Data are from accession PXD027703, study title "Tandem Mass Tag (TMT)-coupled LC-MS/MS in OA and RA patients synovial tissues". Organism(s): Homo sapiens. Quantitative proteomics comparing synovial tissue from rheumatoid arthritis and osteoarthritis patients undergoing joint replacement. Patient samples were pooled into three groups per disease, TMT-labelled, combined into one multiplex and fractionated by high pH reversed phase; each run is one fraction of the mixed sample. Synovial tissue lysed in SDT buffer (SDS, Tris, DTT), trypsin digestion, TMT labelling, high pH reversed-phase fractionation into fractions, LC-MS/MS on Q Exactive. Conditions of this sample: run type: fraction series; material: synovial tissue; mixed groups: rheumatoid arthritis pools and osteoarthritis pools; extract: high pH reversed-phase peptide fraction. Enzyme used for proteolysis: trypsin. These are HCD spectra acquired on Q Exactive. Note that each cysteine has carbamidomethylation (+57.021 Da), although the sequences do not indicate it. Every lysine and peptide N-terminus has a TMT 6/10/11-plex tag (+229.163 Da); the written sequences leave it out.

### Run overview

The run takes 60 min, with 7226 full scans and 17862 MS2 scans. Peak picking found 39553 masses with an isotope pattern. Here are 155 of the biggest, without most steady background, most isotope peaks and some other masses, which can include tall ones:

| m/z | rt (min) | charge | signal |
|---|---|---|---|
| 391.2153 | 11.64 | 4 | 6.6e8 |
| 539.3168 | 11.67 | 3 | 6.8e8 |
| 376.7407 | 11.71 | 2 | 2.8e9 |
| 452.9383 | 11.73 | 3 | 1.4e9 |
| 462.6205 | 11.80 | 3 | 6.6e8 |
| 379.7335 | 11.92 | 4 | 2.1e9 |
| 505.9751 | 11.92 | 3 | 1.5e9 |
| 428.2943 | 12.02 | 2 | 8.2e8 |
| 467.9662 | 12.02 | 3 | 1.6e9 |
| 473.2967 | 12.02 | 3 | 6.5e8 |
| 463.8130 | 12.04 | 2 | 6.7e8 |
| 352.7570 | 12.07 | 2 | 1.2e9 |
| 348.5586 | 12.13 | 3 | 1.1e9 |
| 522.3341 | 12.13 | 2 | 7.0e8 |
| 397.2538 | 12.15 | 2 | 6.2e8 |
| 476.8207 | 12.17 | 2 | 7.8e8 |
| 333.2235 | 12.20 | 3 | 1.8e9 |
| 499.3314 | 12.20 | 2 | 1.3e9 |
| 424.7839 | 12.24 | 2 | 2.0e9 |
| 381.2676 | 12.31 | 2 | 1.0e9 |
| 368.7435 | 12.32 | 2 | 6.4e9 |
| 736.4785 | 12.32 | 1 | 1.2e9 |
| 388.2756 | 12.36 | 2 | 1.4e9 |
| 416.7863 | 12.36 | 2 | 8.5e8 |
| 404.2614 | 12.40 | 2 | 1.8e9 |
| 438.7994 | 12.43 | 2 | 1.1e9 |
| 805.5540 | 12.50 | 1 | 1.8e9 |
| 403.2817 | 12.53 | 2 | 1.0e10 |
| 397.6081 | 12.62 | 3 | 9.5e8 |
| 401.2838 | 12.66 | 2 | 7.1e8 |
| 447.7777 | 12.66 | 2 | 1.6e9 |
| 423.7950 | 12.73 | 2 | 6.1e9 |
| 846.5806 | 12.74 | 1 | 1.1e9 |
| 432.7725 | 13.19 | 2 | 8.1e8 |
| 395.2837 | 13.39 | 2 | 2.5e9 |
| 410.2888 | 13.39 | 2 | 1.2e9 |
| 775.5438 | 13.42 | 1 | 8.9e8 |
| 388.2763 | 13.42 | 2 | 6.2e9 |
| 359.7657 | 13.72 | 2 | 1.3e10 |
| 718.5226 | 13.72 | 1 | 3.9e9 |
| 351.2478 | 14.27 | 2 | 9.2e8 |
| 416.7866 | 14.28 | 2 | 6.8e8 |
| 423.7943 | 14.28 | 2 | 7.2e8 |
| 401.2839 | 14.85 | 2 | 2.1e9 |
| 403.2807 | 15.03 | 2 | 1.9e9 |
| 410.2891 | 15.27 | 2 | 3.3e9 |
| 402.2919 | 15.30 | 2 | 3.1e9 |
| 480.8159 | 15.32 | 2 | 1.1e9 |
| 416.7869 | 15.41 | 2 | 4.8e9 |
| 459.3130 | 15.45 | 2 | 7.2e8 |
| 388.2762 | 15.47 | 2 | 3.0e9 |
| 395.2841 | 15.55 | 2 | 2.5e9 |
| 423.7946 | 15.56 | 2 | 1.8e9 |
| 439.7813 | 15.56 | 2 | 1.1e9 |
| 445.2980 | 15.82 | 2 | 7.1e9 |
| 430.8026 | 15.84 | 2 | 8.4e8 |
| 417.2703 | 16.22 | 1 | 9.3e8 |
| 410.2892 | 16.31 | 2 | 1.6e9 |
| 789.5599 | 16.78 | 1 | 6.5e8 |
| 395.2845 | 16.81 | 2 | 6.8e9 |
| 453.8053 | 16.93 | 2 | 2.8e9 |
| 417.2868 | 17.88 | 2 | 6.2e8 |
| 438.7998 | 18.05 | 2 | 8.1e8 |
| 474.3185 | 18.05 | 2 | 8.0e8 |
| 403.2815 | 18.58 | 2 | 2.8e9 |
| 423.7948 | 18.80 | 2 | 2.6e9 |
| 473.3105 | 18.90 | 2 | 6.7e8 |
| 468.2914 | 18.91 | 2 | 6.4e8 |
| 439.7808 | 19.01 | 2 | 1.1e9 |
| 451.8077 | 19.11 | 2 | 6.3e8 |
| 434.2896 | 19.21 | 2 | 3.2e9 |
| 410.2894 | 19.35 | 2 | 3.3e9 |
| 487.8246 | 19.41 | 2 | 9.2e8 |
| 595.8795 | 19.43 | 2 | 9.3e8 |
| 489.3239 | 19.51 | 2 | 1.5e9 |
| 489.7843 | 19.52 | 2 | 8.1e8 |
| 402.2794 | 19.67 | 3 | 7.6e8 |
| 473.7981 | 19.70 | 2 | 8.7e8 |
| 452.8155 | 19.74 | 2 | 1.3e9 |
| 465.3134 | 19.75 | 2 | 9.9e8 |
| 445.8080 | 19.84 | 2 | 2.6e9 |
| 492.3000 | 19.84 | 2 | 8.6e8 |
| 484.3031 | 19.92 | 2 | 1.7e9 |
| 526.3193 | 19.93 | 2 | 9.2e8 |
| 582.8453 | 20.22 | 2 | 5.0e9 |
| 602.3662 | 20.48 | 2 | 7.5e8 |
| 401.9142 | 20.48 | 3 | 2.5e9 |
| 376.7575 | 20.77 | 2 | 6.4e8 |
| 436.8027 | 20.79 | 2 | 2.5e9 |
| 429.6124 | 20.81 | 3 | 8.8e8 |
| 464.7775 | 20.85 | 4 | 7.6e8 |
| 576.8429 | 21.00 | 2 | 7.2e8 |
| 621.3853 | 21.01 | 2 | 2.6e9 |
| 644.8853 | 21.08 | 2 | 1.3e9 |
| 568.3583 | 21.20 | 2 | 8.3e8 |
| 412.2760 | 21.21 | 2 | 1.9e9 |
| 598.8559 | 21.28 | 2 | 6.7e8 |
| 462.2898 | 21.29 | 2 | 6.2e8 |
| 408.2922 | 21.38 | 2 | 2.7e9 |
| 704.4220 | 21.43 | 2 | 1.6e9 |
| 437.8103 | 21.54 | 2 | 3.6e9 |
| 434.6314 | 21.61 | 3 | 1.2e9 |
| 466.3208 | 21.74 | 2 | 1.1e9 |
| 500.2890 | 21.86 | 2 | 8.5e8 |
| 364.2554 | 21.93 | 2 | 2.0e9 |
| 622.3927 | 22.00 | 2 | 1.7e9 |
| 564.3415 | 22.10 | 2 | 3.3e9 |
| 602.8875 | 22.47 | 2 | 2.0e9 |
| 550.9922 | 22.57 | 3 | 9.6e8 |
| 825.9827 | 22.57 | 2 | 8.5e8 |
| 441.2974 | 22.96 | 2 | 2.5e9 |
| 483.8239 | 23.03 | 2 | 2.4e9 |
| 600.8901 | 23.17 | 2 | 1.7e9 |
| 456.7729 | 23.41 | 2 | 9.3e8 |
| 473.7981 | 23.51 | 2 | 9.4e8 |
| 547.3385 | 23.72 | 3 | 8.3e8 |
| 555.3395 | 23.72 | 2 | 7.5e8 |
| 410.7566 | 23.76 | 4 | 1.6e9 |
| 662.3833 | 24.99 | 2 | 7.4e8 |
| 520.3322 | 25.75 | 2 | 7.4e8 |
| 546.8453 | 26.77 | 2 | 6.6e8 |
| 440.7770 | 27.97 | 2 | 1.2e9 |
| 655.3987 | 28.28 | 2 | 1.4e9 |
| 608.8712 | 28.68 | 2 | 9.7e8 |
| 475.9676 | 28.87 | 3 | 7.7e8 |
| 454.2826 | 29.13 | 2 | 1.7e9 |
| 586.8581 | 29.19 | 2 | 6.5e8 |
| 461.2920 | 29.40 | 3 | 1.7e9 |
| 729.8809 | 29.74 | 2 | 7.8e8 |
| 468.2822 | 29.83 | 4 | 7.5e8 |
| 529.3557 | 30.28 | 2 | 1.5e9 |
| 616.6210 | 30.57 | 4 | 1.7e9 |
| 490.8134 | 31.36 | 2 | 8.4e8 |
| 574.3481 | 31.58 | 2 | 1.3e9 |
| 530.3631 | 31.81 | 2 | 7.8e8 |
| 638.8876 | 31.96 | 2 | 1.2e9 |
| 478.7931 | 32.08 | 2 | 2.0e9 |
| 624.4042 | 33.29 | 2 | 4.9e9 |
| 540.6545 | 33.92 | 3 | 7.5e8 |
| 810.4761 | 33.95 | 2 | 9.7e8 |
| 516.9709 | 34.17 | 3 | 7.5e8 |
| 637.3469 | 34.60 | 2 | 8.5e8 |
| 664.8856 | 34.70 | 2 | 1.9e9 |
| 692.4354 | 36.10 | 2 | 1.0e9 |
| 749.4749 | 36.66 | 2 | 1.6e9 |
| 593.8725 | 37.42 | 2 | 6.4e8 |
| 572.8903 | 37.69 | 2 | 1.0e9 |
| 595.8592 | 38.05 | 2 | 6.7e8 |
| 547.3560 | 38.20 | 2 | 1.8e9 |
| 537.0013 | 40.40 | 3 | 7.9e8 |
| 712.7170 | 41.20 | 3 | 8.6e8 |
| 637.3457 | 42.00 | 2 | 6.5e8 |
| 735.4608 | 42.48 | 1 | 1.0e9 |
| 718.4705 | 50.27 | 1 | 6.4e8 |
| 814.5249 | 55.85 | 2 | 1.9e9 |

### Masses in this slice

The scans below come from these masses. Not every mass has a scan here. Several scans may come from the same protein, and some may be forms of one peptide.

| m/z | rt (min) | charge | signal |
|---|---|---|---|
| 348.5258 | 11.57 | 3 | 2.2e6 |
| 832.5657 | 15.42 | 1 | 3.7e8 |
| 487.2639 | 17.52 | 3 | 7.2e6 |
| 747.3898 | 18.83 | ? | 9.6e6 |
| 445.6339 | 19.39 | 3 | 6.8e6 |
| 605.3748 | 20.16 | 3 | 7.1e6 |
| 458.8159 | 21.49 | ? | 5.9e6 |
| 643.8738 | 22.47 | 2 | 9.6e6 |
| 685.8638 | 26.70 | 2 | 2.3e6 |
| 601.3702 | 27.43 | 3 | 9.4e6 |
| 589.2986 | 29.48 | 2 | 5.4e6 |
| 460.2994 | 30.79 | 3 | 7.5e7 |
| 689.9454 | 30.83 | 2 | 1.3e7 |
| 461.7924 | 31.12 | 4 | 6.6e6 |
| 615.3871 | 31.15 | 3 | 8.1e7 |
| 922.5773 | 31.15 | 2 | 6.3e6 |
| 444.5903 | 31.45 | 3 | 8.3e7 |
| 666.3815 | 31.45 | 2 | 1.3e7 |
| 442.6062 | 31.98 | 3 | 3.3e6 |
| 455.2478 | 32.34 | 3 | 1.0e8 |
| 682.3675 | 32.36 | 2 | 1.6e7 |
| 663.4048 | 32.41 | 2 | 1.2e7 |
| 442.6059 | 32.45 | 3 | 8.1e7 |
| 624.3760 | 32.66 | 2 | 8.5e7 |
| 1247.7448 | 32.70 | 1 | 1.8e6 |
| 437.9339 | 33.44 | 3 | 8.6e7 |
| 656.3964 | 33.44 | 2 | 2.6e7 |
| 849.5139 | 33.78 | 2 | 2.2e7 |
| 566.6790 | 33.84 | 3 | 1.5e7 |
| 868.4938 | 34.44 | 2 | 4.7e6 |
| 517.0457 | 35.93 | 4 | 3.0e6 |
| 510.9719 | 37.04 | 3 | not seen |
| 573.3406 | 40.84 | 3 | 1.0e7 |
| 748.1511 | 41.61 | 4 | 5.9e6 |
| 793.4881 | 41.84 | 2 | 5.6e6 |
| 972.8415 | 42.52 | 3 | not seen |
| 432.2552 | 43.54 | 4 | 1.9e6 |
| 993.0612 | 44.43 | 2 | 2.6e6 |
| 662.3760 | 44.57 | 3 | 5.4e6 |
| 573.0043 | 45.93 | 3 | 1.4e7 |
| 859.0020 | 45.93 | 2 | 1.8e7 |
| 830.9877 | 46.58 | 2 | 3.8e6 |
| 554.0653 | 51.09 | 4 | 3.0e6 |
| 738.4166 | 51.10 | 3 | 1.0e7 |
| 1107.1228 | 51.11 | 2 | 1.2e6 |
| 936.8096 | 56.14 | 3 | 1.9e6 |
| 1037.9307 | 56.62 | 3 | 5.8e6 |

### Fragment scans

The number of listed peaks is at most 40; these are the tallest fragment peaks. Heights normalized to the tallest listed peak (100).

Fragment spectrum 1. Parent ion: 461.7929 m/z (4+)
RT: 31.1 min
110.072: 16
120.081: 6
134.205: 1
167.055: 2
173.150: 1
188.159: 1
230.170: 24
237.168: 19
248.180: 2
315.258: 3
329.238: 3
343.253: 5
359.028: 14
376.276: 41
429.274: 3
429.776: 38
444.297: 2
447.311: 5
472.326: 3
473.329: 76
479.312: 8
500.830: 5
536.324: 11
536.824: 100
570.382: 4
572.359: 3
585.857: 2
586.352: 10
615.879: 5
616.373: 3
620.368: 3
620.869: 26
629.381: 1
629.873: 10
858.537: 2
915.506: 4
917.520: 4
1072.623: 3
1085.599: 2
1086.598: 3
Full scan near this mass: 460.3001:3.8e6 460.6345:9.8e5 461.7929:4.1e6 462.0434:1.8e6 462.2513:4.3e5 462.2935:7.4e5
Identified fragments: 536.824 is b_6²⁺, 473.329 is y_2, 376.276 is y_1, 429.776 is b_4²⁺, 620.869 is b_8-H2O²⁺, 230.170 is intact tag, 237.168 is y_2²⁺, 586.352 is b_7²⁺, 629.873 is b_8²⁺, 479.312 is b_5²⁺, 329.238 is b_1, 858.537 is b_4, 629.381 is internal KGDV
First choice: VKGDVDVSLPK (prob. 0.99)
Source protein: Neuroblast differentiation-associated protein AHNAK (AHNAK, Q09666)

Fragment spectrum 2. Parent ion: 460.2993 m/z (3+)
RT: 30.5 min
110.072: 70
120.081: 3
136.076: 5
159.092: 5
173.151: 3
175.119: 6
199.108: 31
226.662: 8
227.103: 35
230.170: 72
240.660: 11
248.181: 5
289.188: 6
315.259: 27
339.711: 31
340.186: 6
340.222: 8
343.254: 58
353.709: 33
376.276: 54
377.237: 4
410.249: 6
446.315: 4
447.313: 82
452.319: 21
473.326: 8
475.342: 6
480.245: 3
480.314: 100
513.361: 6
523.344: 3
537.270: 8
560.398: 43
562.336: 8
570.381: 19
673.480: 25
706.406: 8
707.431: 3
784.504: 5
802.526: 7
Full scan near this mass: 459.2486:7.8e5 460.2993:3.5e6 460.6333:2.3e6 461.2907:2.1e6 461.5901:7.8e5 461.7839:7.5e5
Identified fragments: 480.314 is b_2, 447.313 is y_2, 230.170 is intact tag, 110.072 is imm. H, 343.254 is b_1, 376.276 is y_1, 560.398 is y_3, 227.103 is internal PE, 353.709 is b_4²⁺, 199.108 is internal PE-CO, 315.259 is a_1, 673.480 is y_4, 452.319 is a_2, 240.660 is b_2²⁺, 706.406 is b_4, 802.526 is y_5, 340.186 is internal PEL, 289.188 is b_3²⁺, 410.249 is b_5²⁺
First choice: IHPELLAK (prob. 0.99)
Source protein: Core histone macro-H2A.1 (MACROH2A1, O75367) (or a close relative)

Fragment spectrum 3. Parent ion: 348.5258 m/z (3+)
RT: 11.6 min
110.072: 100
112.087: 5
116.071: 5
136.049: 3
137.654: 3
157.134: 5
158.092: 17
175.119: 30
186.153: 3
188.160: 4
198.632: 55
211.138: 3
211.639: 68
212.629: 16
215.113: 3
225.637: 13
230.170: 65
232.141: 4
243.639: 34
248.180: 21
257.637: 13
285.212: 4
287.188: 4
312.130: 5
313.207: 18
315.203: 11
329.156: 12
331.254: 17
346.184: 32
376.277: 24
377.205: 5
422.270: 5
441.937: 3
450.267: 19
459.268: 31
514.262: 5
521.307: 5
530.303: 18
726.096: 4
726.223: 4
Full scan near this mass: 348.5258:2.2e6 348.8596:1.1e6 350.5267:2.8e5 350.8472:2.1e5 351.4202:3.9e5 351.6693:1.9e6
Identified fragments: 110.072 is imm. H, 230.170 is intact tag, 346.184 is y_3, 459.268 is y_4, 175.119 is y_1, 450.267 is b_2-CH4SO, 530.303 is y_5, 158.092 is y_1-NH3, 257.637 is b_2²⁺, 329.156 is y_3-NH3, 377.205 is b_1, 112.087 is imm. R-NH3, 521.307 is b_3-CH4SO, 514.262 is b_2, 232.141 is y_2, 215.113 is y_2-NH3
First choice: M[+15.9949]HAINGR (prob. 0.99)
Source protein: Ceruloplasmin (CP, P00450)

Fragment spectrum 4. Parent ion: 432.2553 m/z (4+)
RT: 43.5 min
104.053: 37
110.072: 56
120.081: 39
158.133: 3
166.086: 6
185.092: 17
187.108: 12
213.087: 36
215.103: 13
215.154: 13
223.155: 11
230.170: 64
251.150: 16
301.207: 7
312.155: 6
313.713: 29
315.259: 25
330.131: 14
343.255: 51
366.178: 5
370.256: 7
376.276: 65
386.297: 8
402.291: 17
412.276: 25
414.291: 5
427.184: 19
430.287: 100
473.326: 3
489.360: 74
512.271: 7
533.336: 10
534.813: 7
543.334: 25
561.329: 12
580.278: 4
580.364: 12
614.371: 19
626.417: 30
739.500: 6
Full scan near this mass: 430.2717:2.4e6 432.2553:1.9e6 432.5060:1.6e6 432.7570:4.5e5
Identified fragments: 430.287 is b_2, 489.360 is y_2, 376.276 is y_1, 230.170 is intact tag, 110.072 is imm. H, 343.255 is b_1, 104.053 is imm. M, 213.087 is internal PD, 626.417 is y_3, 313.713 is y_3²⁺, 412.276 is b_2-H2O, 315.259 is a_1, 427.184 is internal PDVD, 185.092 is internal PD-CO, 402.291 is a_2, 251.150 is internal LH, 330.131 is internal DVD, 215.103 is internal DV, 561.329 is b_3, 187.108 is internal DV-CO, 223.155 is internal LH-CO, 533.336 is a_3, 370.256 is y_4²⁺, 534.813 is y_7²⁺, 312.155 is internal PDV, 739.500 is y_4, 366.178 is internal DLH
First choice: ISMPDVDLHLK (prob. 0.99)
Source protein: Neuroblast differentiation-associated protein AHNAK (AHNAK, Q09666)

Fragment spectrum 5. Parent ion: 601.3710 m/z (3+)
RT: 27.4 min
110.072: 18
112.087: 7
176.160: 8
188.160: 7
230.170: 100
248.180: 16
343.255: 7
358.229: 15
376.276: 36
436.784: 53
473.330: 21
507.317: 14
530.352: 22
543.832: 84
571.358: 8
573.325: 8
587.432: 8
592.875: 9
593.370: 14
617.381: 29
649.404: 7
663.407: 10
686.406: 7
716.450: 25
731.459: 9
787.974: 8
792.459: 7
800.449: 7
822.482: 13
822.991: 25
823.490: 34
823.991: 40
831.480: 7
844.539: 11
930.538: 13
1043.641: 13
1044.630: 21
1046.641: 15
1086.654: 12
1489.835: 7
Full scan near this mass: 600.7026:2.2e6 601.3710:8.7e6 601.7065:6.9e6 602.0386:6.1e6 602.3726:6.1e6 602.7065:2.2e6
Identified fragments: 230.170 is intact tag, 543.832 is b_6²⁺, 436.784 is b_4²⁺, 376.276 is y_1, 617.381 is y_4, 716.450 is y_5, 530.352 is y_3, 473.330 is y_2, 593.370 is b_7²⁺, 930.538 is y_7, 1086.654 is b_6, 343.255 is b_1, 831.480 is y_6
First choice: LKGDVDVSGPK (prob. 0.99)
Source protein: Neuroblast differentiation-associated protein AHNAK (AHNAK, Q09666)

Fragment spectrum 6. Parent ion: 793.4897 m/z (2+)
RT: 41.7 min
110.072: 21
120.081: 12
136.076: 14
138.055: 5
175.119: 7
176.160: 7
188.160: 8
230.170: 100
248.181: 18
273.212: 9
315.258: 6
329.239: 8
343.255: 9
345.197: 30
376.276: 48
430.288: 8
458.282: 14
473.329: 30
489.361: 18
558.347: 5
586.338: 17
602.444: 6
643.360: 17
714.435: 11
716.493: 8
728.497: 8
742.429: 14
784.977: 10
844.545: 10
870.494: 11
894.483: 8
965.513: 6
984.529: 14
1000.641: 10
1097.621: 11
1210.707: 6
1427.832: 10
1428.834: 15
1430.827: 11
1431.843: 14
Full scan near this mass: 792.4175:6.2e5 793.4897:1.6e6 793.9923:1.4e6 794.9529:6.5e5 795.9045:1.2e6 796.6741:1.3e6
Identified fragments: 230.170 is intact tag, 376.276 is y_1, 345.197 is b_1, 489.361 is y_2, 643.360 is b_4, 586.338 is b_3, 458.282 is b_2, 984.529 is b_7, 742.429 is b_5, 870.494 is b_6, 1097.621 is b_8, 714.435 is a_5, 844.545 is y_5, 1000.641 is y_7, 784.977 is precursor-NH3²⁺, 430.288 is a_2, 716.493 is y_4, 602.444 is y_3, 1210.707 is b_9, 558.347 is a_3
First choice: DLQGVQNLLK (prob. 0.99)
Source protein: Spectrin alpha chain, erythrocytic 1 (SPTA1, P02549)

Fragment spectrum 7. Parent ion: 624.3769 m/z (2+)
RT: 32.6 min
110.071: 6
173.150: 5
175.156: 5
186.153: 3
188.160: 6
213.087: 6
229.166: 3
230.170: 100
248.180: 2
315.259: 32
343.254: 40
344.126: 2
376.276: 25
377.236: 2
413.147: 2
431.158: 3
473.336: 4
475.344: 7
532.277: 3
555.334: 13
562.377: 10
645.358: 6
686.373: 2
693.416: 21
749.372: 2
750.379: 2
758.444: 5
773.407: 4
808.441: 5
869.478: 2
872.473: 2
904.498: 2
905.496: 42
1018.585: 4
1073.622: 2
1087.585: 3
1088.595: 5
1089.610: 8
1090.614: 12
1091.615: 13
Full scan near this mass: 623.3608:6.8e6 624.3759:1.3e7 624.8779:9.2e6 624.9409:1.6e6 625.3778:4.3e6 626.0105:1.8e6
Identified fragments: 230.170 is intact tag, 905.496 is y_6, 343.254 is b_1, 315.259 is a_1, 376.276 is y_1, 693.416 is y_4, 555.334 is b_3, 562.377 is y_3, 475.344 is y_2, 213.087 is internal PD, 808.441 is y_5, 773.407 is b_5, 431.158 is internal PDMS, 344.126 is internal PDM, 872.473 is b_6, 686.373 is b_4
First choice: LPDMSVK (prob. 0.99)
Source protein: Neuroblast differentiation-associated protein AHNAK (AHNAK, Q09666)

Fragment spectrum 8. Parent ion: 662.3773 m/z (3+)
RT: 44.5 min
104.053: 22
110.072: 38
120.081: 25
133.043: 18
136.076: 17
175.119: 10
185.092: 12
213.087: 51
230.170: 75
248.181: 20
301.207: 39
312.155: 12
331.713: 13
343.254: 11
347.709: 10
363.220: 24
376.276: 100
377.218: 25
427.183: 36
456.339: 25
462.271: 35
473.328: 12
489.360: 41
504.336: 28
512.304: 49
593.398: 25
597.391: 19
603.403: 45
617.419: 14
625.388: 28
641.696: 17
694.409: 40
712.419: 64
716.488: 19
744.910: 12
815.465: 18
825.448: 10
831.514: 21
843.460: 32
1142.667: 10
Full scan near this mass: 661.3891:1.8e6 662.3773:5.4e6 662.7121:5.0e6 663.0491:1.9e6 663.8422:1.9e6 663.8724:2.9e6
Identified fragments: 376.276 is y_1, 230.170 is intact tag, 712.419 is b_5, 213.087 is internal PD, 512.304 is b_3, 603.403 is y_3, 489.360 is y_2, 694.409 is b_5-H2O, 301.207 is b_1, 427.183 is internal PDVD, 843.460 is b_6, 625.388 is b_4, 104.053 is imm. M, 831.514 is y_5, 597.391 is a_4, 716.488 is y_4, 815.465 is a_6, 185.092 is internal PD-CO, 312.155 is internal PDV, 1142.667 is y_8, 825.448 is b_6-H2O
First choice: APNISMPDVDLNLK (prob. 0.99)
Source protein: Neuroblast differentiation-associated protein AHNAK (AHNAK, Q09666)

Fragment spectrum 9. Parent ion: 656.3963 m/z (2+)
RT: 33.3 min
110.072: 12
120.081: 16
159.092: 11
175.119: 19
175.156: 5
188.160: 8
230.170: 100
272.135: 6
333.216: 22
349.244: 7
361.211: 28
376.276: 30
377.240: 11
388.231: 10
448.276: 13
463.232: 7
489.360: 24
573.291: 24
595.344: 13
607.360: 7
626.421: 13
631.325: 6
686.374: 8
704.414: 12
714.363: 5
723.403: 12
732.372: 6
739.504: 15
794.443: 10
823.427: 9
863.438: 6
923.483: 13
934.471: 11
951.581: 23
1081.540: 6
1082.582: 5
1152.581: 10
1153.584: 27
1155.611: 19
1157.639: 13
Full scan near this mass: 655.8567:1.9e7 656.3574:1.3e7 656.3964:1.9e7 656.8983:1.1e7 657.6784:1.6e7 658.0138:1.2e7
Identified fragments: 230.170 is intact tag, 376.276 is y_1, 361.211 is b_1, 489.360 is y_2, 573.291 is b_3, 951.581 is y_6, 333.216 is a_1, 739.504 is y_4, 626.421 is y_3, 110.072 is imm. H, 823.427 is b_5, 686.374 is b_4, 463.232 is internal PDLH
First choice: MPDLHLK (prob. 0.99)
Source protein: Neuroblast differentiation-associated protein AHNAK (AHNAK, Q09666)
Likely also present: FAFQAEVNR, 2+, precursor 655.86. Ions: 175.119 is y_1, 388.231 is y_3, 448.276 is b_2, 595.344 is b_3, 723.403 is b_4, 794.443 is b_5, 863.438 is y_7, 923.483 is b_6, 934.471 is y_8

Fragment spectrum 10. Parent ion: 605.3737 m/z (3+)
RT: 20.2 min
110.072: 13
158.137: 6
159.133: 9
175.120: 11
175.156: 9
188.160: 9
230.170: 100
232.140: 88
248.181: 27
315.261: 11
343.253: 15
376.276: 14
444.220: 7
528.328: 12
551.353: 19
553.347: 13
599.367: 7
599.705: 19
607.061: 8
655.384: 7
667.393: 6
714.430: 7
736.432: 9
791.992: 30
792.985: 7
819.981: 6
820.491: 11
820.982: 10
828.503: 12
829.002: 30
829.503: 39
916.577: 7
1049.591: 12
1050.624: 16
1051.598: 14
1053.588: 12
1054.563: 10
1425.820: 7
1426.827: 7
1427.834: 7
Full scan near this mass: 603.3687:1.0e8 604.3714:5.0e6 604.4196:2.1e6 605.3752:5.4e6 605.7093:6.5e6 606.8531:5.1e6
Identified fragments: 230.170 is intact tag, 232.140 is y_2, 791.992 is b_8²⁺, 599.705 is precursor-NH3³⁺, 343.253 is b_1, 820.491 is b_9²⁺, 315.261 is a_1, 175.120 is y_1, 736.432 is y_9²⁺, 444.220 is y_4, 599.367 is precursor-H2O³⁺, 916.577 is b_4, 667.393 is internal PKPN[+0.9840]
First choice: LSEKPKPN[+0.9840]GR (prob. 0.98)
Source protein: Protein LYRIC (MTDH, Q86UE4)

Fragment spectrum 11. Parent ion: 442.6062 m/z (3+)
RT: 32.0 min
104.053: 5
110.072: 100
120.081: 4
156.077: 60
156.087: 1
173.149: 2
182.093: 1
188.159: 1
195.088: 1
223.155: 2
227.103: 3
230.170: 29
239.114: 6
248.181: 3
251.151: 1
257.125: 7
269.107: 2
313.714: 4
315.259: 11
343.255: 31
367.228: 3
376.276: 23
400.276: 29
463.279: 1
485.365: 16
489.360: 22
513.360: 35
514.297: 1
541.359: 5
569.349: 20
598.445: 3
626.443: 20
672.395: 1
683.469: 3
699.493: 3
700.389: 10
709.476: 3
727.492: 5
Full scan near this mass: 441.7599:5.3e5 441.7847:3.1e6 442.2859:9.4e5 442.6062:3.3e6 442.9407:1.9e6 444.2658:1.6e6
Identified fragments: 110.072 is imm. H, 343.255 is b_1, 230.170 is intact tag, 376.276 is y_1, 489.360 is y_2, 569.349 is b_3, 315.259 is a_1, 700.389 is b_4, 104.053 is imm. M, 541.359 is a_3, 313.714 is y_3²⁺, 227.103 is internal PE, 269.107 is internal MH, 223.155 is internal HL-CO, 672.395 is a_4, 251.151 is internal HL
First choice: IPEMHLK (prob. 0.98)
Source protein: Neuroblast differentiation-associated protein AHNAK (AHNAK, Q09666)

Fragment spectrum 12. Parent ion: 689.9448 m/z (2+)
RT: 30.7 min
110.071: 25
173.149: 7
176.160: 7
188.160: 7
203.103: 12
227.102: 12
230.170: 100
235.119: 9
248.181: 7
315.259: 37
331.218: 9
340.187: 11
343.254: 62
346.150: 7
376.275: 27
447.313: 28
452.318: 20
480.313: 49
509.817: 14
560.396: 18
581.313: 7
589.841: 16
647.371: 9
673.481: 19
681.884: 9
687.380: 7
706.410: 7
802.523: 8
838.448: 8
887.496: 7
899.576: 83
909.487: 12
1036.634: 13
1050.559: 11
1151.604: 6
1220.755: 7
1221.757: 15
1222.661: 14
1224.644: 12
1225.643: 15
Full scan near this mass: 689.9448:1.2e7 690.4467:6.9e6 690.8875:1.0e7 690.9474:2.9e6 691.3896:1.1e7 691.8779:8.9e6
Same neutral mass as scan 2, at another charge and at about the same time. The peaks in common include that scan's b_1, b_2, b_4, y_1, y_2, y_3, y_4 and y_5.
Identified fragments: 230.170 is intact tag, 899.576 is y_6, 343.254 is b_1, 480.313 is b_2, 315.259 is a_1, 447.313 is y_2, 376.275 is y_1, 110.071 is imm. H, 452.318 is a_2, 673.481 is y_4, 560.396 is y_3, 509.817 is y_7-H2O²⁺, 1036.634 is y_7, 227.102 is internal PE, 340.187 is internal PEL, 235.119 is internal HP, 802.523 is y_5, 706.410 is b_4
First choice: IHPELLAK (prob. 0.99)
Source protein: Core histone macro-H2A.1 (MACROH2A1, O75367) (or a close relative)

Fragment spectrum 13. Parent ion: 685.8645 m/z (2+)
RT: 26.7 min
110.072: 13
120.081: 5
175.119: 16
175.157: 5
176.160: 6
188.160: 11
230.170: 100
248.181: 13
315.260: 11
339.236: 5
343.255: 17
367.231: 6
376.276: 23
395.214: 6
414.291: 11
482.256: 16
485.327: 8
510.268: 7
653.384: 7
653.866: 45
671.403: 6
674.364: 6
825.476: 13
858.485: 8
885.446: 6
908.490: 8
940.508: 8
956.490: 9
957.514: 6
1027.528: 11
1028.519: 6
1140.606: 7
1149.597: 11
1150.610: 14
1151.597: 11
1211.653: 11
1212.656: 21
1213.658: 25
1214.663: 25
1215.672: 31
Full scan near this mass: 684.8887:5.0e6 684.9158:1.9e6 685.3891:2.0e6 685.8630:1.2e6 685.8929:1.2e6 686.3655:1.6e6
Identified fragments: 230.170 is intact tag, 653.866 is precursor-CH4SO²⁺, 482.256 is b_2, 175.119 is y_1, 110.072 is imm. H, 825.476 is y_7-CH4SO, 395.214 is b_5²⁺, 367.231 is b_1, 339.236 is a_1, 120.081 is imm. F
First choice: HDLGHFM[+15.9949]LR (prob. 0.90)
Source protein: Flavin reductase (NADPH) (BLVRB, P30043)

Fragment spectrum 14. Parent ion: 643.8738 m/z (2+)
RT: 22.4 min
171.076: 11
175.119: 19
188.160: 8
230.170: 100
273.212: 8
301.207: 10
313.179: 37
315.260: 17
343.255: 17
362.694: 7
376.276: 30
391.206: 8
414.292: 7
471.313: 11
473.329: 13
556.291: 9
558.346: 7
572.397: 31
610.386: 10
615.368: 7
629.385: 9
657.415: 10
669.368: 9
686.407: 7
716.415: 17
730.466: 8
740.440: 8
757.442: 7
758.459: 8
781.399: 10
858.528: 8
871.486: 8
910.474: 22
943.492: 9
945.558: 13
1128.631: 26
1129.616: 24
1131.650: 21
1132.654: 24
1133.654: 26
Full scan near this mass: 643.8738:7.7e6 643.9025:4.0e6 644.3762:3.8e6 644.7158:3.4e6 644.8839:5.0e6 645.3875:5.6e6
Identified fragments: 230.170 is intact tag, 175.119 is y_1, 473.329 is a_3, 301.207 is b_1, 273.212 is a_1, 871.486 is b_7, 414.292 is b_2, 686.407 is b_5, 757.442 is b_6, 615.368 is b_4
First choice: ALSNAANLQR (prob. 0.90)
Source protein: Spectrin alpha chain, erythrocytic 1 (SPTA1, P02549)

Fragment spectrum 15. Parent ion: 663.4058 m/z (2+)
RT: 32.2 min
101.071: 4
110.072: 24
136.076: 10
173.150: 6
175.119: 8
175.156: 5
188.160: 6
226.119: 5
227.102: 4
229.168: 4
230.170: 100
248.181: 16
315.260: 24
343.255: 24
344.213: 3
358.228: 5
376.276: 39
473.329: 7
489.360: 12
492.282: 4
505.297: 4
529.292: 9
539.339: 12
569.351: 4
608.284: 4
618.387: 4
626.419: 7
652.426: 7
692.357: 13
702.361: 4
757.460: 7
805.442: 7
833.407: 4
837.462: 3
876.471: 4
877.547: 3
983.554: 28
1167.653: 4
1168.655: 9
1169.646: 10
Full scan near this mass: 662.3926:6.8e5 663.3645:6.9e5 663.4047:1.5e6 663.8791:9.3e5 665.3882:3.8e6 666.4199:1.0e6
The same neutral mass as scan 11, in a different charge state and at about the same time. The peaks in common include scan 11's b_1, b_3, y_1 and y_2.
Identified fragments: 230.170 is intact tag, 376.276 is y_1, 983.554 is y_6, 315.260 is a_1, 343.255 is b_1, 110.072 is imm. H, 489.360 is y_2, 626.419 is y_3, 757.460 is y_4, 492.282 is y_6²⁺, 569.351 is b_3, 608.284 is internal PEMHL
First choice: IPEMHLK (prob. 0.99)
Source protein: Neuroblast differentiation-associated protein AHNAK (AHNAK, Q09666)

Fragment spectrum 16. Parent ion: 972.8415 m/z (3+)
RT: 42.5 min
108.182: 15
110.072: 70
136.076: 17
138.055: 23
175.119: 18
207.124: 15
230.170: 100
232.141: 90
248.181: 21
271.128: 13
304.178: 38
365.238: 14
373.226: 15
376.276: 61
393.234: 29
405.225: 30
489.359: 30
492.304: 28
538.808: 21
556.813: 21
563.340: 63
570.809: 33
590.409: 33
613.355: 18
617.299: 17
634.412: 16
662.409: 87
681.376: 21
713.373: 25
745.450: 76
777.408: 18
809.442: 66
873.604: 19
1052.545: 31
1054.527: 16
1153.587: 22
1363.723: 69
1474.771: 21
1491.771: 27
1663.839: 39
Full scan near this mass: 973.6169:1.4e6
Identified fragments: 230.170 is intact tag, 232.141 is y_2, 662.409 is b_4, 745.450 is b_5-CH4SO, 110.072 is imm. H, 1363.723 is y_13, 809.442 is b_5, 563.340 is b_3, 1663.839 is y_16, 570.809 is b_8²⁺, 1052.545 is y_10, 405.225 is internal PHIG, 393.234 is b_1, 492.304 is b_2, 1491.771 is y_14, 713.373 is b_11²⁺, 1153.587 is y_11, 1474.771 is y_14-NH3, 777.408 is b_12²⁺, 175.119 is y_1, 136.076 is imm. Y, 634.412 is a_4, 365.238 is a_1
First choice: YVAVM[+15.9949]PPHIGDQPLTGAYTVTLDGR (prob. 0.99)
Source protein: Flavin reductase (NADPH) (BLVRB, P30043)

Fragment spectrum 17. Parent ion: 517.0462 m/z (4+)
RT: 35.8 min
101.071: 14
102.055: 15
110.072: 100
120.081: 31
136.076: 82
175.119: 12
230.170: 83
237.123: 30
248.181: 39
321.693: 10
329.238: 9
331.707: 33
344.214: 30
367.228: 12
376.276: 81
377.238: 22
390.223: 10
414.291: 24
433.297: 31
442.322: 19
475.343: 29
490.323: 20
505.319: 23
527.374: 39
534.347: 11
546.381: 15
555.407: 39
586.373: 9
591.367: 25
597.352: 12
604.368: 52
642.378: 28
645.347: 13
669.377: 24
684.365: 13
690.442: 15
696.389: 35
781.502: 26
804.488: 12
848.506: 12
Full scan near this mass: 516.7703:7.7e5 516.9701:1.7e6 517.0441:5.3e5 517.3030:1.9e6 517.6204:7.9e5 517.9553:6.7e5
Identified fragments: 110.072 is imm. H, 230.170 is intact tag, 376.276 is y_1, 604.368 is b_3, 120.081 is imm. F, 642.378 is y_3, 505.319 is y_2, 377.238 is b_1, 490.323 is b_2, 102.055 is imm. E, 101.071 is imm. Q, 321.693 is y_3²⁺, 390.223 is y_4²⁺
First choice: FLNVQELAAAHHEK (prob. 0.99)
Source protein: Spectrin alpha chain, erythrocytic 1 (SPTA1, P02549)

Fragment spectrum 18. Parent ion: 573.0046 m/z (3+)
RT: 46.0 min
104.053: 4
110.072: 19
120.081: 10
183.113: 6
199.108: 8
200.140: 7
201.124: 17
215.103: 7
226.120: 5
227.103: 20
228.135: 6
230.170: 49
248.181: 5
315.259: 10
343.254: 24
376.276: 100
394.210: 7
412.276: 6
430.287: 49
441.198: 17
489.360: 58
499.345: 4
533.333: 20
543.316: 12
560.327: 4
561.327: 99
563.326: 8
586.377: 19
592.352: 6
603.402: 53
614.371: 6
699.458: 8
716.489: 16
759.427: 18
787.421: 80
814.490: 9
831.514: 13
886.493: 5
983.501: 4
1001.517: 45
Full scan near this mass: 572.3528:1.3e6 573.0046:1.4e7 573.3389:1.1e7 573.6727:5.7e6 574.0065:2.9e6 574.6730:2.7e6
Identified fragments: 376.276 is y_1, 561.327 is b_3, 787.421 is b_5, 489.360 is y_2, 603.402 is y_3, 430.287 is b_2, 230.170 is intact tag, 1001.517 is b_7, 343.254 is b_1, 227.103 is internal PE, 533.333 is a_3, 586.377 is y_3-NH3, 759.427 is a_5, 441.198 is internal PEVD, 716.489 is y_4, 831.514 is y_5, 543.316 is b_3-H2O, 315.259 is a_1, 814.490 is y_5-NH3, 199.108 is internal PE-CO, 699.458 is y_4-NH3, 215.103 is internal VD, 200.140 is internal LN-CO, 412.276 is b_2-H2O, 228.135 is internal LN, 886.493 is b_6, 104.053 is imm. M, 983.501 is b_7-H2O
First choice: ISMPEVDLNLK (prob. 0.99)
Source protein: Neuroblast differentiation-associated protein AHNAK (AHNAK, Q09666)

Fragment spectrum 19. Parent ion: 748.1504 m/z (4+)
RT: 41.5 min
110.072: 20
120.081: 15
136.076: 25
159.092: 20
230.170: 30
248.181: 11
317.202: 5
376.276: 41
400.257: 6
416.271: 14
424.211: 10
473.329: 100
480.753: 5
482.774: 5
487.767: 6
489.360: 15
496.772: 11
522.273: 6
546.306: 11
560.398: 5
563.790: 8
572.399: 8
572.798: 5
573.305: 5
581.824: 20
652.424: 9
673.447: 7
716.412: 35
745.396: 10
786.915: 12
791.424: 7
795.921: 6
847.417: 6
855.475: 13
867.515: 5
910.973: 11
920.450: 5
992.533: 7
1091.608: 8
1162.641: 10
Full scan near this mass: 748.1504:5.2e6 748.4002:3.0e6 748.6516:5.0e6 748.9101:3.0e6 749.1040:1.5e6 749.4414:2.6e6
Identified fragments: 473.329 is y_2, 376.276 is y_1, 230.170 is intact tag, 136.076 is imm. Y, 581.824 is b_10²⁺, 159.092 is imm. W, 110.072 is imm. H, 120.081 is imm. F, 416.271 is b_2, 855.475 is b_7, 786.915 is b_14-H2O²⁺, 496.772 is b_8²⁺, 546.306 is b_9²⁺, 910.973 is b_16-H2O²⁺, 745.396 is b_13²⁺, 1162.641 is b_10, 572.399 is y_3, 1091.608 is b_9, 673.447 is y_4, 992.533 is b_8, 487.767 is b_8-H2O²⁺, 795.921 is b_14²⁺, 317.202 is b_1
First choice: SVPPSASHVAPTETFTYEWTVPK (prob. 0.99)
Source protein: Ceruloplasmin (CP, P00450)

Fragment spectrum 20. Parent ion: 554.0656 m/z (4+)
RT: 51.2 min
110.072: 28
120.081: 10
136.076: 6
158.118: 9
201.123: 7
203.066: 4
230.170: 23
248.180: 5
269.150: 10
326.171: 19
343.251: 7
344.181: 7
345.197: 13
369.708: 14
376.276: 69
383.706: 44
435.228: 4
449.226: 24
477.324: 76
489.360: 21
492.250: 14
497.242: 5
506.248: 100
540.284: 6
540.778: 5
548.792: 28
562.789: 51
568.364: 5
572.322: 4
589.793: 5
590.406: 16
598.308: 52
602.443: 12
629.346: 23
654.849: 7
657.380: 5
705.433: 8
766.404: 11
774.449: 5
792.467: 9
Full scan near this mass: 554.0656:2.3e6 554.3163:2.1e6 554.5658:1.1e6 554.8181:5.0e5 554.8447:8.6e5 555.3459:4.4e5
Identified fragments: 506.248 is b_8²⁺, 477.324 is y_2, 376.276 is y_1, 598.308 is b_10²⁺, 562.789 is b_9²⁺, 383.706 is b_6²⁺, 110.072 is imm. H, 449.226 is b_7²⁺, 629.346 is b_5, 230.170 is intact tag, 590.406 is y_3, 345.197 is b_1, 766.404 is b_6, 792.467 is y_5, 705.433 is y_4, 654.849 is b_11²⁺, 201.123 is internal LS, 774.449 is y_5-H2O, 497.242 is b_8-H2O²⁺, 589.793 is b_10-NH3²⁺, 203.066 is internal SD, 572.322 is b_4
First choice: N[+0.9840]GGLGHMNIALLSDLTK (prob. 0.99)
Source protein: Thioredoxin-dependent peroxide reductase, mitochondrial (PRDX3, P30048)

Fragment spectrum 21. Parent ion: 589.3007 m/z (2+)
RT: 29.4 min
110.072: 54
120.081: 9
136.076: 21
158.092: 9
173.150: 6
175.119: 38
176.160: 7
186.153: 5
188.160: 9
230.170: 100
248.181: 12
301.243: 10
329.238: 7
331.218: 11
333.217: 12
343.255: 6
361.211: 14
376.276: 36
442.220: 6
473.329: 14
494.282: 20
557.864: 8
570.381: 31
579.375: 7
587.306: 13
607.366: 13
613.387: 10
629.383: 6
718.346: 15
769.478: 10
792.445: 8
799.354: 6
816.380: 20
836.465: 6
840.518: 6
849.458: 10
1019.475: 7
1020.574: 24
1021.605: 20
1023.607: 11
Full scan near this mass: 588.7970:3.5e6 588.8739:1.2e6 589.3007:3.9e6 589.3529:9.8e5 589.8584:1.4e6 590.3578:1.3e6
Identified fragments: 230.170 is intact tag, 110.072 is imm. H, 175.119 is y_1, 816.380 is y_6, 718.346 is b_4, 361.211 is b_1, 587.306 is b_3, 333.217 is a_1, 158.092 is y_1-NH3, 120.081 is imm. F, 442.220 is y_3-NH3, 799.354 is y_6-NH3
First choice: MPEMHFR as its M+1 isotope (prob. 0.95)
Source protein: Neuroblast differentiation-associated protein AHNAK (AHNAK, Q09666)

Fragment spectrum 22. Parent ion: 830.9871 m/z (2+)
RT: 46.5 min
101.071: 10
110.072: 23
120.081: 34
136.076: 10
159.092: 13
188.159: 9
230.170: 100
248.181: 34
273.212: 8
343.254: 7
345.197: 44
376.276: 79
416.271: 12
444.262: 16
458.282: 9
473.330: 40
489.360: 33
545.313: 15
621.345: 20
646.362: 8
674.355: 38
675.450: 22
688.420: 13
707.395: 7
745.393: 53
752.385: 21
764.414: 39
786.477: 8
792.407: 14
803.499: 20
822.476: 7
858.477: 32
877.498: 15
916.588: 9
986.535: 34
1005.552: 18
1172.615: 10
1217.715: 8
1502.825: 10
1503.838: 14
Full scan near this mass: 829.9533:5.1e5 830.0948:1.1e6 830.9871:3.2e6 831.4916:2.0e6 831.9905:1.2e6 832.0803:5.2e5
Identified fragments: 230.170 is intact tag, 376.276 is y_1, 745.393 is b_5, 345.197 is b_1, 674.355 is b_4, 986.535 is b_7, 489.360 is y_2, 858.477 is b_6, 803.499 is y_4, 444.262 is b_2, 545.313 is b_3, 159.092 is imm. W, 416.271 is a_2, 101.071 is imm. Q, 1172.615 is b_8, 916.588 is y_5, 786.477 is y_4-NH3, 1217.715 is y_8, 646.362 is a_4, 822.476 is precursor-NH3²⁺
First choice: DVTEAIQWIK (prob. 0.99)
Source protein: Spectrin alpha chain, erythrocytic 1 (SPTA1, P02549)

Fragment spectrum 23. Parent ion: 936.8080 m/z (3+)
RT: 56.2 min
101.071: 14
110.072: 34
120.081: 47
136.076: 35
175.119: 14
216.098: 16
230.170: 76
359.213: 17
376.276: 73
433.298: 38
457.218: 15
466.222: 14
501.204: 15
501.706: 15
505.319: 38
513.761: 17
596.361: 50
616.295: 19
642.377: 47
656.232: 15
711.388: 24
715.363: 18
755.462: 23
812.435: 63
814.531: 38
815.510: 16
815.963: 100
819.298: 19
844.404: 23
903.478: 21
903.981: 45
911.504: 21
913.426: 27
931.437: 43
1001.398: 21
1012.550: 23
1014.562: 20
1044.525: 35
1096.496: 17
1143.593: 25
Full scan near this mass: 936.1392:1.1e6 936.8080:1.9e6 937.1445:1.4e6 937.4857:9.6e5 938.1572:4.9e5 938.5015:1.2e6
Identified fragments: 230.170 is intact tag, 376.276 is y_1, 812.435 is y_5, 596.361 is y_3, 120.081 is imm. F, 931.437 is b_6, 433.298 is y_2, 1044.525 is b_7, 136.076 is imm. Y, 913.426 is b_6-H2O, 1143.593 is b_8, 711.388 is y_4, 1012.550 is y_7, 844.404 is b_5, 911.504 is y_6, 616.295 is b_3, 715.363 is b_4, 359.213 is b_1, 216.098 is internal SQ, 101.071 is imm. Q
First choice: EPCVESLVSQYFQTVTDYGK (prob. 0.99)
Source protein: Apolipoprotein A-II (APOA2, P02652)

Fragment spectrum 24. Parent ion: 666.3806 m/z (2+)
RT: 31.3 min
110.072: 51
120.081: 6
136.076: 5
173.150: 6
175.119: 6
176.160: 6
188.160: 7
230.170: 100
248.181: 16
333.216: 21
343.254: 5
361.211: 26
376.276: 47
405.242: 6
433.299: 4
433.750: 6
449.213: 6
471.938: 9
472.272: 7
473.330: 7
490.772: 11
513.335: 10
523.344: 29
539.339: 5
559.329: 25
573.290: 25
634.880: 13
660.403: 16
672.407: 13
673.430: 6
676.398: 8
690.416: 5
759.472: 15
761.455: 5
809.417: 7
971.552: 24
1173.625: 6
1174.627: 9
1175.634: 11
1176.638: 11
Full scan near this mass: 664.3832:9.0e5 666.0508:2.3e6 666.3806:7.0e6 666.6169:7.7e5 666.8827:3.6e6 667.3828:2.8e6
Identified fragments: 230.170 is intact tag, 110.072 is imm. H, 376.276 is y_1, 523.344 is y_2, 361.211 is b_1, 573.290 is b_3, 971.552 is y_6, 333.216 is a_1, 660.403 is y_3, 759.472 is y_4, 809.417 is b_5, 120.081 is imm. F, 449.213 is internal PDVH
First choice: MPDVHFK (prob. 0.99)
Source protein: Neuroblast differentiation-associated protein AHNAK (AHNAK, Q09666)

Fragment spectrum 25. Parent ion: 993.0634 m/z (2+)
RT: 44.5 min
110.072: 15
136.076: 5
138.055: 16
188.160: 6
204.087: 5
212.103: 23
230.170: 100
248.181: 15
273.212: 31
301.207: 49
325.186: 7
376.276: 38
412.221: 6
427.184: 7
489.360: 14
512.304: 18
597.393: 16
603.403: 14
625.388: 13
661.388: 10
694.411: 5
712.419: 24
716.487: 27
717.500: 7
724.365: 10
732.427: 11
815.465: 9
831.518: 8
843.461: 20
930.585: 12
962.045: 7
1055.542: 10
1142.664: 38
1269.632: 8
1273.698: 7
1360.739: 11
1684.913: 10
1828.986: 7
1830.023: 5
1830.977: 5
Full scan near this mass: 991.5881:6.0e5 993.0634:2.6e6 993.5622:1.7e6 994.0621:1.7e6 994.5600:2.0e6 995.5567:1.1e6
Same neutral mass as scan 8, in a different charge state and at about the same time. The peaks in common include that scan's b_5, b_6, y_1, y_2, y_3, y_4, y_5 and y_8.
Identified fragments: 230.170 is intact tag, 301.207 is b_1, 1142.664 is y_8, 376.276 is y_1, 273.212 is a_1, 716.487 is y_4, 712.419 is b_5, 212.103 is internal PN, 843.461 is b_6, 512.304 is b_3, 597.393 is a_4, 489.360 is y_2, 603.403 is y_3, 625.388 is b_4, 930.585 is y_6, 1360.739 is y_10, 1055.542 is b_8, 1684.913 is y_13, 815.465 is a_6, 1269.632 is b_10, 831.518 is y_5, 427.184 is internal PDVD, 325.186 is internal PNI, 1273.698 is y_9, 412.221 is internal PNIS, 694.411 is b_5-H2O
First choice: APNISMPDVDLNLK (prob. 0.99)
Source protein: Neuroblast differentiation-associated protein AHNAK (AHNAK, Q09666)

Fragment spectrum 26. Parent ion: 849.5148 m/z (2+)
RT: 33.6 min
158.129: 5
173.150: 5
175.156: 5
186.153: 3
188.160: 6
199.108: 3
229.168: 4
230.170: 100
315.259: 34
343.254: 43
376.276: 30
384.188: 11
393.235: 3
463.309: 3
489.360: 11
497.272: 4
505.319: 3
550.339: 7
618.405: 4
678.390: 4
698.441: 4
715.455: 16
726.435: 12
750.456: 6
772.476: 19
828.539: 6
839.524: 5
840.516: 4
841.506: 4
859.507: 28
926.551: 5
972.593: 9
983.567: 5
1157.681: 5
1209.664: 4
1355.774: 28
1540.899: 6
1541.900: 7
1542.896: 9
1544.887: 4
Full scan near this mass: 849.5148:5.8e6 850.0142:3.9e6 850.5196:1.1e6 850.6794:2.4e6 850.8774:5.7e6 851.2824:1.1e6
Identified fragments: 230.170 is intact tag, 343.254 is b_1, 315.259 is a_1, 376.276 is y_1, 859.507 is y_6, 1355.774 is y_11, 772.476 is y_5, 715.455 is y_4, 726.435 is b_5, 384.188 is internal PTGQ, 489.360 is y_2, 972.593 is y_7, 839.524 is b_6, 926.551 is b_7, 1157.681 is y_9, 983.567 is b_8, 1209.664 is b_10, 840.516 is precursor-H2O²⁺, 698.441 is a_5, 497.272 is internal PTGQI, 678.390 is y_11²⁺, 618.405 is y_3, 199.108 is internal PT
First choice: LPTGQISGPEIK (prob. 0.99)
Source protein: Neuroblast differentiation-associated protein AHNAK (AHNAK, Q09666)

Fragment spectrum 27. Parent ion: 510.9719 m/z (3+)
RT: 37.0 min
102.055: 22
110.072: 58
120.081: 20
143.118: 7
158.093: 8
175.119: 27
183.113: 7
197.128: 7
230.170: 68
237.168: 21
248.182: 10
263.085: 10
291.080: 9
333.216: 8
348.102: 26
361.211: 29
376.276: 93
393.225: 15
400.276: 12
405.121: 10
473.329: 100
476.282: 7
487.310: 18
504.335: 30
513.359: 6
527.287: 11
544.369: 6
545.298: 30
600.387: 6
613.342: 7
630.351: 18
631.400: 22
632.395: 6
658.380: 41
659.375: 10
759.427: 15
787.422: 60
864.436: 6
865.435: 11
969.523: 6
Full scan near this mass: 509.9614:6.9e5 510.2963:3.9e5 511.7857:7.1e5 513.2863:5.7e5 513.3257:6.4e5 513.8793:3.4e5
Identified fragments: 473.329 is y_2, 376.276 is y_1, 230.170 is intact tag, 787.422 is b_5, 658.380 is b_4, 545.298 is b_3, 361.211 is b_1, 102.055 is imm. E, 631.400 is y_4, 237.168 is y_2²⁺, 759.427 is a_5, 527.287 is b_3-H2O, 333.216 is a_1, 969.523 is b_7-H2O, 544.369 is y_3
First choice: MPSLEISAPK (prob. 0.99)
Source protein: Neuroblast differentiation-associated protein AHNAK (AHNAK, Q09666)

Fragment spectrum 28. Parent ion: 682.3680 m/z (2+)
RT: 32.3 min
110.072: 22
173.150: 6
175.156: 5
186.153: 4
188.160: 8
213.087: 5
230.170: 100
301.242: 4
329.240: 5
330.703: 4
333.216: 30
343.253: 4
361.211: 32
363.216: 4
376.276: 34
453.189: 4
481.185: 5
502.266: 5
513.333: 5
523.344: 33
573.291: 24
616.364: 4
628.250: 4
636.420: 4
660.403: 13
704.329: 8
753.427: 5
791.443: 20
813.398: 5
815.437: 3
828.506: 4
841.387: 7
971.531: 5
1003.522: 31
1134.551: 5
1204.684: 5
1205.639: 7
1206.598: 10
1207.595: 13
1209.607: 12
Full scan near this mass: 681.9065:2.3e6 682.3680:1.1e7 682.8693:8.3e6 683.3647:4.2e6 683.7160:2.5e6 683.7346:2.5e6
Identified fragments: 230.170 is intact tag, 376.276 is y_1, 523.344 is y_2, 361.211 is b_1, 1003.522 is y_6, 333.216 is a_1, 573.291 is b_3, 110.072 is imm. H, 791.443 is y_4, 660.403 is y_3, 704.329 is b_4, 841.387 is b_5, 502.266 is y_6²⁺, 813.398 is a_5, 481.185 is internal PDMH, 213.087 is internal PD, 628.250 is internal PDMHF
First choice: MPDMHFK (prob. 0.99)
Source protein: Neuroblast differentiation-associated protein AHNAK (AHNAK, Q09666)

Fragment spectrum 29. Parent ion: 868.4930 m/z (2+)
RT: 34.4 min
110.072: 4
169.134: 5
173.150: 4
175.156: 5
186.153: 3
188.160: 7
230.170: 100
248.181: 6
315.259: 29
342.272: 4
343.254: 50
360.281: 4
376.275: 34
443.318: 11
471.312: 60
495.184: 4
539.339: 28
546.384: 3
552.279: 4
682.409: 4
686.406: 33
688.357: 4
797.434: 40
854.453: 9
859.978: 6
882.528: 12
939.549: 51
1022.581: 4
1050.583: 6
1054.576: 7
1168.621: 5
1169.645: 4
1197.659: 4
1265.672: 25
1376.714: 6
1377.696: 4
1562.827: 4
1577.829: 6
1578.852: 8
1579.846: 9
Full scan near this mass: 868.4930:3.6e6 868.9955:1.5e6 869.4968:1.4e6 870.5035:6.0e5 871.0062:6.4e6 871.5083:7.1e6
Identified fragments: 230.170 is intact tag, 471.312 is b_2, 939.549 is y_6, 343.254 is b_1, 797.434 is b_5, 376.275 is y_1, 686.406 is y_3, 315.259 is a_1, 539.339 is y_2, 1265.672 is y_9, 882.528 is y_5, 443.318 is a_2, 854.453 is b_6, 1054.576 is y_7, 1050.583 is b_8, 859.978 is precursor-NH3²⁺, 1376.714 is y_10-NH3, 1168.621 is y_8, 1022.581 is a_8, 682.409 is b_4, 688.357 is y_10-H2O²⁺
First choice: IQPNDGPVFYK (prob. 0.99)
Source protein: CB1 cannabinoid receptor-interacting protein 1 (CNRIP1, Q96F85)

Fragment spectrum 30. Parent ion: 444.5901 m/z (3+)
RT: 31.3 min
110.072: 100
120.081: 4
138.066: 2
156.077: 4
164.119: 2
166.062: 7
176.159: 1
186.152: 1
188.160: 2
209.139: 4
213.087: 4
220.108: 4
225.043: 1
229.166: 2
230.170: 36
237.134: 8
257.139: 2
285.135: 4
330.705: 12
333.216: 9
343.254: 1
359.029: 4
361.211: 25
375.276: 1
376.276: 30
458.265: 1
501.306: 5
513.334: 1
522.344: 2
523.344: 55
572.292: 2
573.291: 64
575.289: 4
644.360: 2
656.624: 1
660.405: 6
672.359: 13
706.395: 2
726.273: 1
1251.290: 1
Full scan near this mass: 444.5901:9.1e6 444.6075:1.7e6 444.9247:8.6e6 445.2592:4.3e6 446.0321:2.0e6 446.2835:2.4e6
Same neutral mass as scan 24, at another charge and at about the same time. Recurring here: scan 24's b_1, b_3, y_1, y_2 and y_3.
Identified fragments: 110.072 is imm. H, 573.291 is b_3, 523.344 is y_2, 230.170 is intact tag, 376.276 is y_1, 361.211 is b_1, 672.359 is b_4, 330.705 is y_3²⁺, 333.216 is a_1, 237.134 is internal VH, 660.405 is y_3, 213.087 is internal PD, 120.081 is imm. F, 285.135 is internal HF, 209.139 is internal VH-CO, 257.139 is internal HF-CO, 644.360 is a_4, 458.265 is b_2
First choice: MPDVHFK (prob. 0.99)
Source protein: Neuroblast differentiation-associated protein AHNAK (AHNAK, Q09666)

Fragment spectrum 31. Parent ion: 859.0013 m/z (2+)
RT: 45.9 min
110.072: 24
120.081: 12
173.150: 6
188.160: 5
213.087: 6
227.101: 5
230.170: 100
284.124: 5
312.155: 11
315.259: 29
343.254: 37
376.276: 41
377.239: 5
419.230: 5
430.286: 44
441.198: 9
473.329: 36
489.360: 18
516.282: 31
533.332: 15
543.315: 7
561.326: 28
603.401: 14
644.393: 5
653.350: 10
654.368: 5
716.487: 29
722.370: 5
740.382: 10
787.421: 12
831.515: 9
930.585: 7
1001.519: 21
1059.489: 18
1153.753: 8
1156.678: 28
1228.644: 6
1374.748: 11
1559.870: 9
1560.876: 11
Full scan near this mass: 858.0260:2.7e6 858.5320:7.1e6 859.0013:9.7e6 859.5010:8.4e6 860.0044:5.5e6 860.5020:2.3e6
Same neutral mass as scan 18, at another charge and at about the same time. The peaks in common include scan 18's b_3, b_5, b_7, y_1, y_2, y_3, y_4 and y_5.
Identified fragments: 230.170 is intact tag, 430.286 is b_2, 376.276 is y_1, 343.254 is b_1, 315.259 is a_1, 716.487 is y_4, 561.326 is b_3, 1156.678 is y_8, 1001.519 is b_7, 489.360 is y_2, 533.332 is a_3, 603.401 is y_3, 787.421 is b_5, 1374.748 is y_10, 831.515 is y_5, 441.198 is internal PEVD, 930.585 is y_6, 543.315 is b_3-H2O, 1228.644 is b_9, 227.101 is internal PE
First choice: ISMPEVDLNLK (prob. 0.99)
Source protein: Neuroblast differentiation-associated protein AHNAK (AHNAK, Q09666)

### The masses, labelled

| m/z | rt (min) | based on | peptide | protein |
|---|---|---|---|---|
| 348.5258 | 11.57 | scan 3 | M[+15.9949]HAINGR | CP |
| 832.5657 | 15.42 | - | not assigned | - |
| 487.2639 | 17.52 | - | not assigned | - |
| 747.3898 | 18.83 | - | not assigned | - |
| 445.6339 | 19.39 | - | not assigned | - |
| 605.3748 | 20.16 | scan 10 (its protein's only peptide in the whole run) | LSEKPKPN[+0.9840]GR | MTDH (rests on one peptide) |
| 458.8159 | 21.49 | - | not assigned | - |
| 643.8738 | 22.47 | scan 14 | ALSNAANLQR | SPTA1 |
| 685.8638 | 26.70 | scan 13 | HDLGHFM[+15.9949]LR | BLVRB |
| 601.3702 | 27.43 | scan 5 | LKGDVDVSGPK | AHNAK |
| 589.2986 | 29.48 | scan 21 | MPEMHFR as its M+1 isotope | AHNAK |
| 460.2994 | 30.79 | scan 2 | IHPELLAK | MACROH2A1 (or a close relative) |
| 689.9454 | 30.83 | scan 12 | IHPELLAK | MACROH2A1 (or a close relative) |
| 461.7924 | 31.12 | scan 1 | VKGDVDVSLPK | AHNAK |
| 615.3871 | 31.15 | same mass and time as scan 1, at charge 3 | VKGDVDVSLPK | AHNAK |
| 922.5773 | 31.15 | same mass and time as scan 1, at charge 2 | VKGDVDVSLPK | AHNAK |
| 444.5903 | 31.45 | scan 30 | MPDVHFK | AHNAK |
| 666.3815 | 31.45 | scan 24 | MPDVHFK | AHNAK |
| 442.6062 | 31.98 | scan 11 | IPEMHLK | AHNAK |
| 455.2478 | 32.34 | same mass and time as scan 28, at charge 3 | MPDMHFK | AHNAK |
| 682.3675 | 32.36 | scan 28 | MPDMHFK | AHNAK |
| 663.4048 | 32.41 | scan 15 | IPEMHLK | AHNAK |
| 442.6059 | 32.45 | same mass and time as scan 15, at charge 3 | IPEMHLK | AHNAK |
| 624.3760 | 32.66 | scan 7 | LPDMSVK | AHNAK |
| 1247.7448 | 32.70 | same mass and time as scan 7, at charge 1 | LPDMSVK | AHNAK |
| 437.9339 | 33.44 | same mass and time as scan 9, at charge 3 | MPDLHLK | AHNAK |
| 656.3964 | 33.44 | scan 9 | MPDLHLK | AHNAK |
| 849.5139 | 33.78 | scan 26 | LPTGQISGPEIK | AHNAK |
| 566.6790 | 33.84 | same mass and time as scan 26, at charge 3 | LPTGQISGPEIK | AHNAK |
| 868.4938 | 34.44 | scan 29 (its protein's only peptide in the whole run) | IQPNDGPVFYK | CNRIP1 (rests on one peptide) |
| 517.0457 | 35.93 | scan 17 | FLNVQELAAAHHEK | SPTA1 |
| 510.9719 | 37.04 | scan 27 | MPSLEISAPK | AHNAK |
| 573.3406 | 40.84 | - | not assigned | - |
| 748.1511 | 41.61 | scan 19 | SVPPSASHVAPTETFTYEWTVPK | CP |
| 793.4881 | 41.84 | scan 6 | DLQGVQNLLK | SPTA1 |
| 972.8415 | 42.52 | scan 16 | YVAVM[+15.9949]PPHIGDQPLTGAYTVTLDGR | BLVRB |
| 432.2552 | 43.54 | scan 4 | ISMPDVDLHLK | AHNAK |
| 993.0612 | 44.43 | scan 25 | APNISMPDVDLNLK | AHNAK |
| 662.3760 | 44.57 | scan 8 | APNISMPDVDLNLK | AHNAK |
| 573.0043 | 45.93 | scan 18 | ISMPEVDLNLK | AHNAK |
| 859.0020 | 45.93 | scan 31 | ISMPEVDLNLK | AHNAK |
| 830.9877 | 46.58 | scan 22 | DVTEAIQWIK | SPTA1 |
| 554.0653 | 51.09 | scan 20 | N[+0.9840]GGLGHMNIALLSDLTK | PRDX3 |
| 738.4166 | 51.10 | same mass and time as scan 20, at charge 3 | N[+0.9840]GGLGHMNIALLSDLTK | PRDX3 |
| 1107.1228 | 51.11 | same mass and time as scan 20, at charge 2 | N[+0.9840]GGLGHMNIALLSDLTK | PRDX3 |
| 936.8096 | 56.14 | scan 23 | EPCVESLVSQYFQTVTDYGK | APOA2 |
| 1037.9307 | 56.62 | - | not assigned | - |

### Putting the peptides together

- Scans 1, 4, 5, 7, 8, 9, 11, 15, 18, 21, 24, 25, 26, 27, 28, 30 and 31: 13 peptides of Neuroblast differentiation-associated protein AHNAK (AHNAK, Q09666). These scans cover residues 687-693, 818-828, 1057-1063, 1912-1918, 2131-2141, 2450-2463, 3307-3317, 3735-3741, 4119-4125, 4129-4139, 4509-4515, 4906-4915 and 5513-5524 of its 5890 residues.
- Scans 3 and 19: 2 peptides of Ceruloplasmin (CP, P00450). These scans cover residues 501-523 and 958-964 of its 1065 residues.
- Scans 6, 14, 17 and 22: 4 peptides of Spectrin alpha chain, erythrocytic 1 (SPTA1, P02549). These scans cover residues 259-268, 272-281, 1695-1708 and 1744-1753 of its 2419 residues.
- Scans 13 and 16: 2 peptides of Flavin reductase (NADPH) (BLVRB, P30043). These scans cover residues 146-170 and 179-187 of its 206 residues.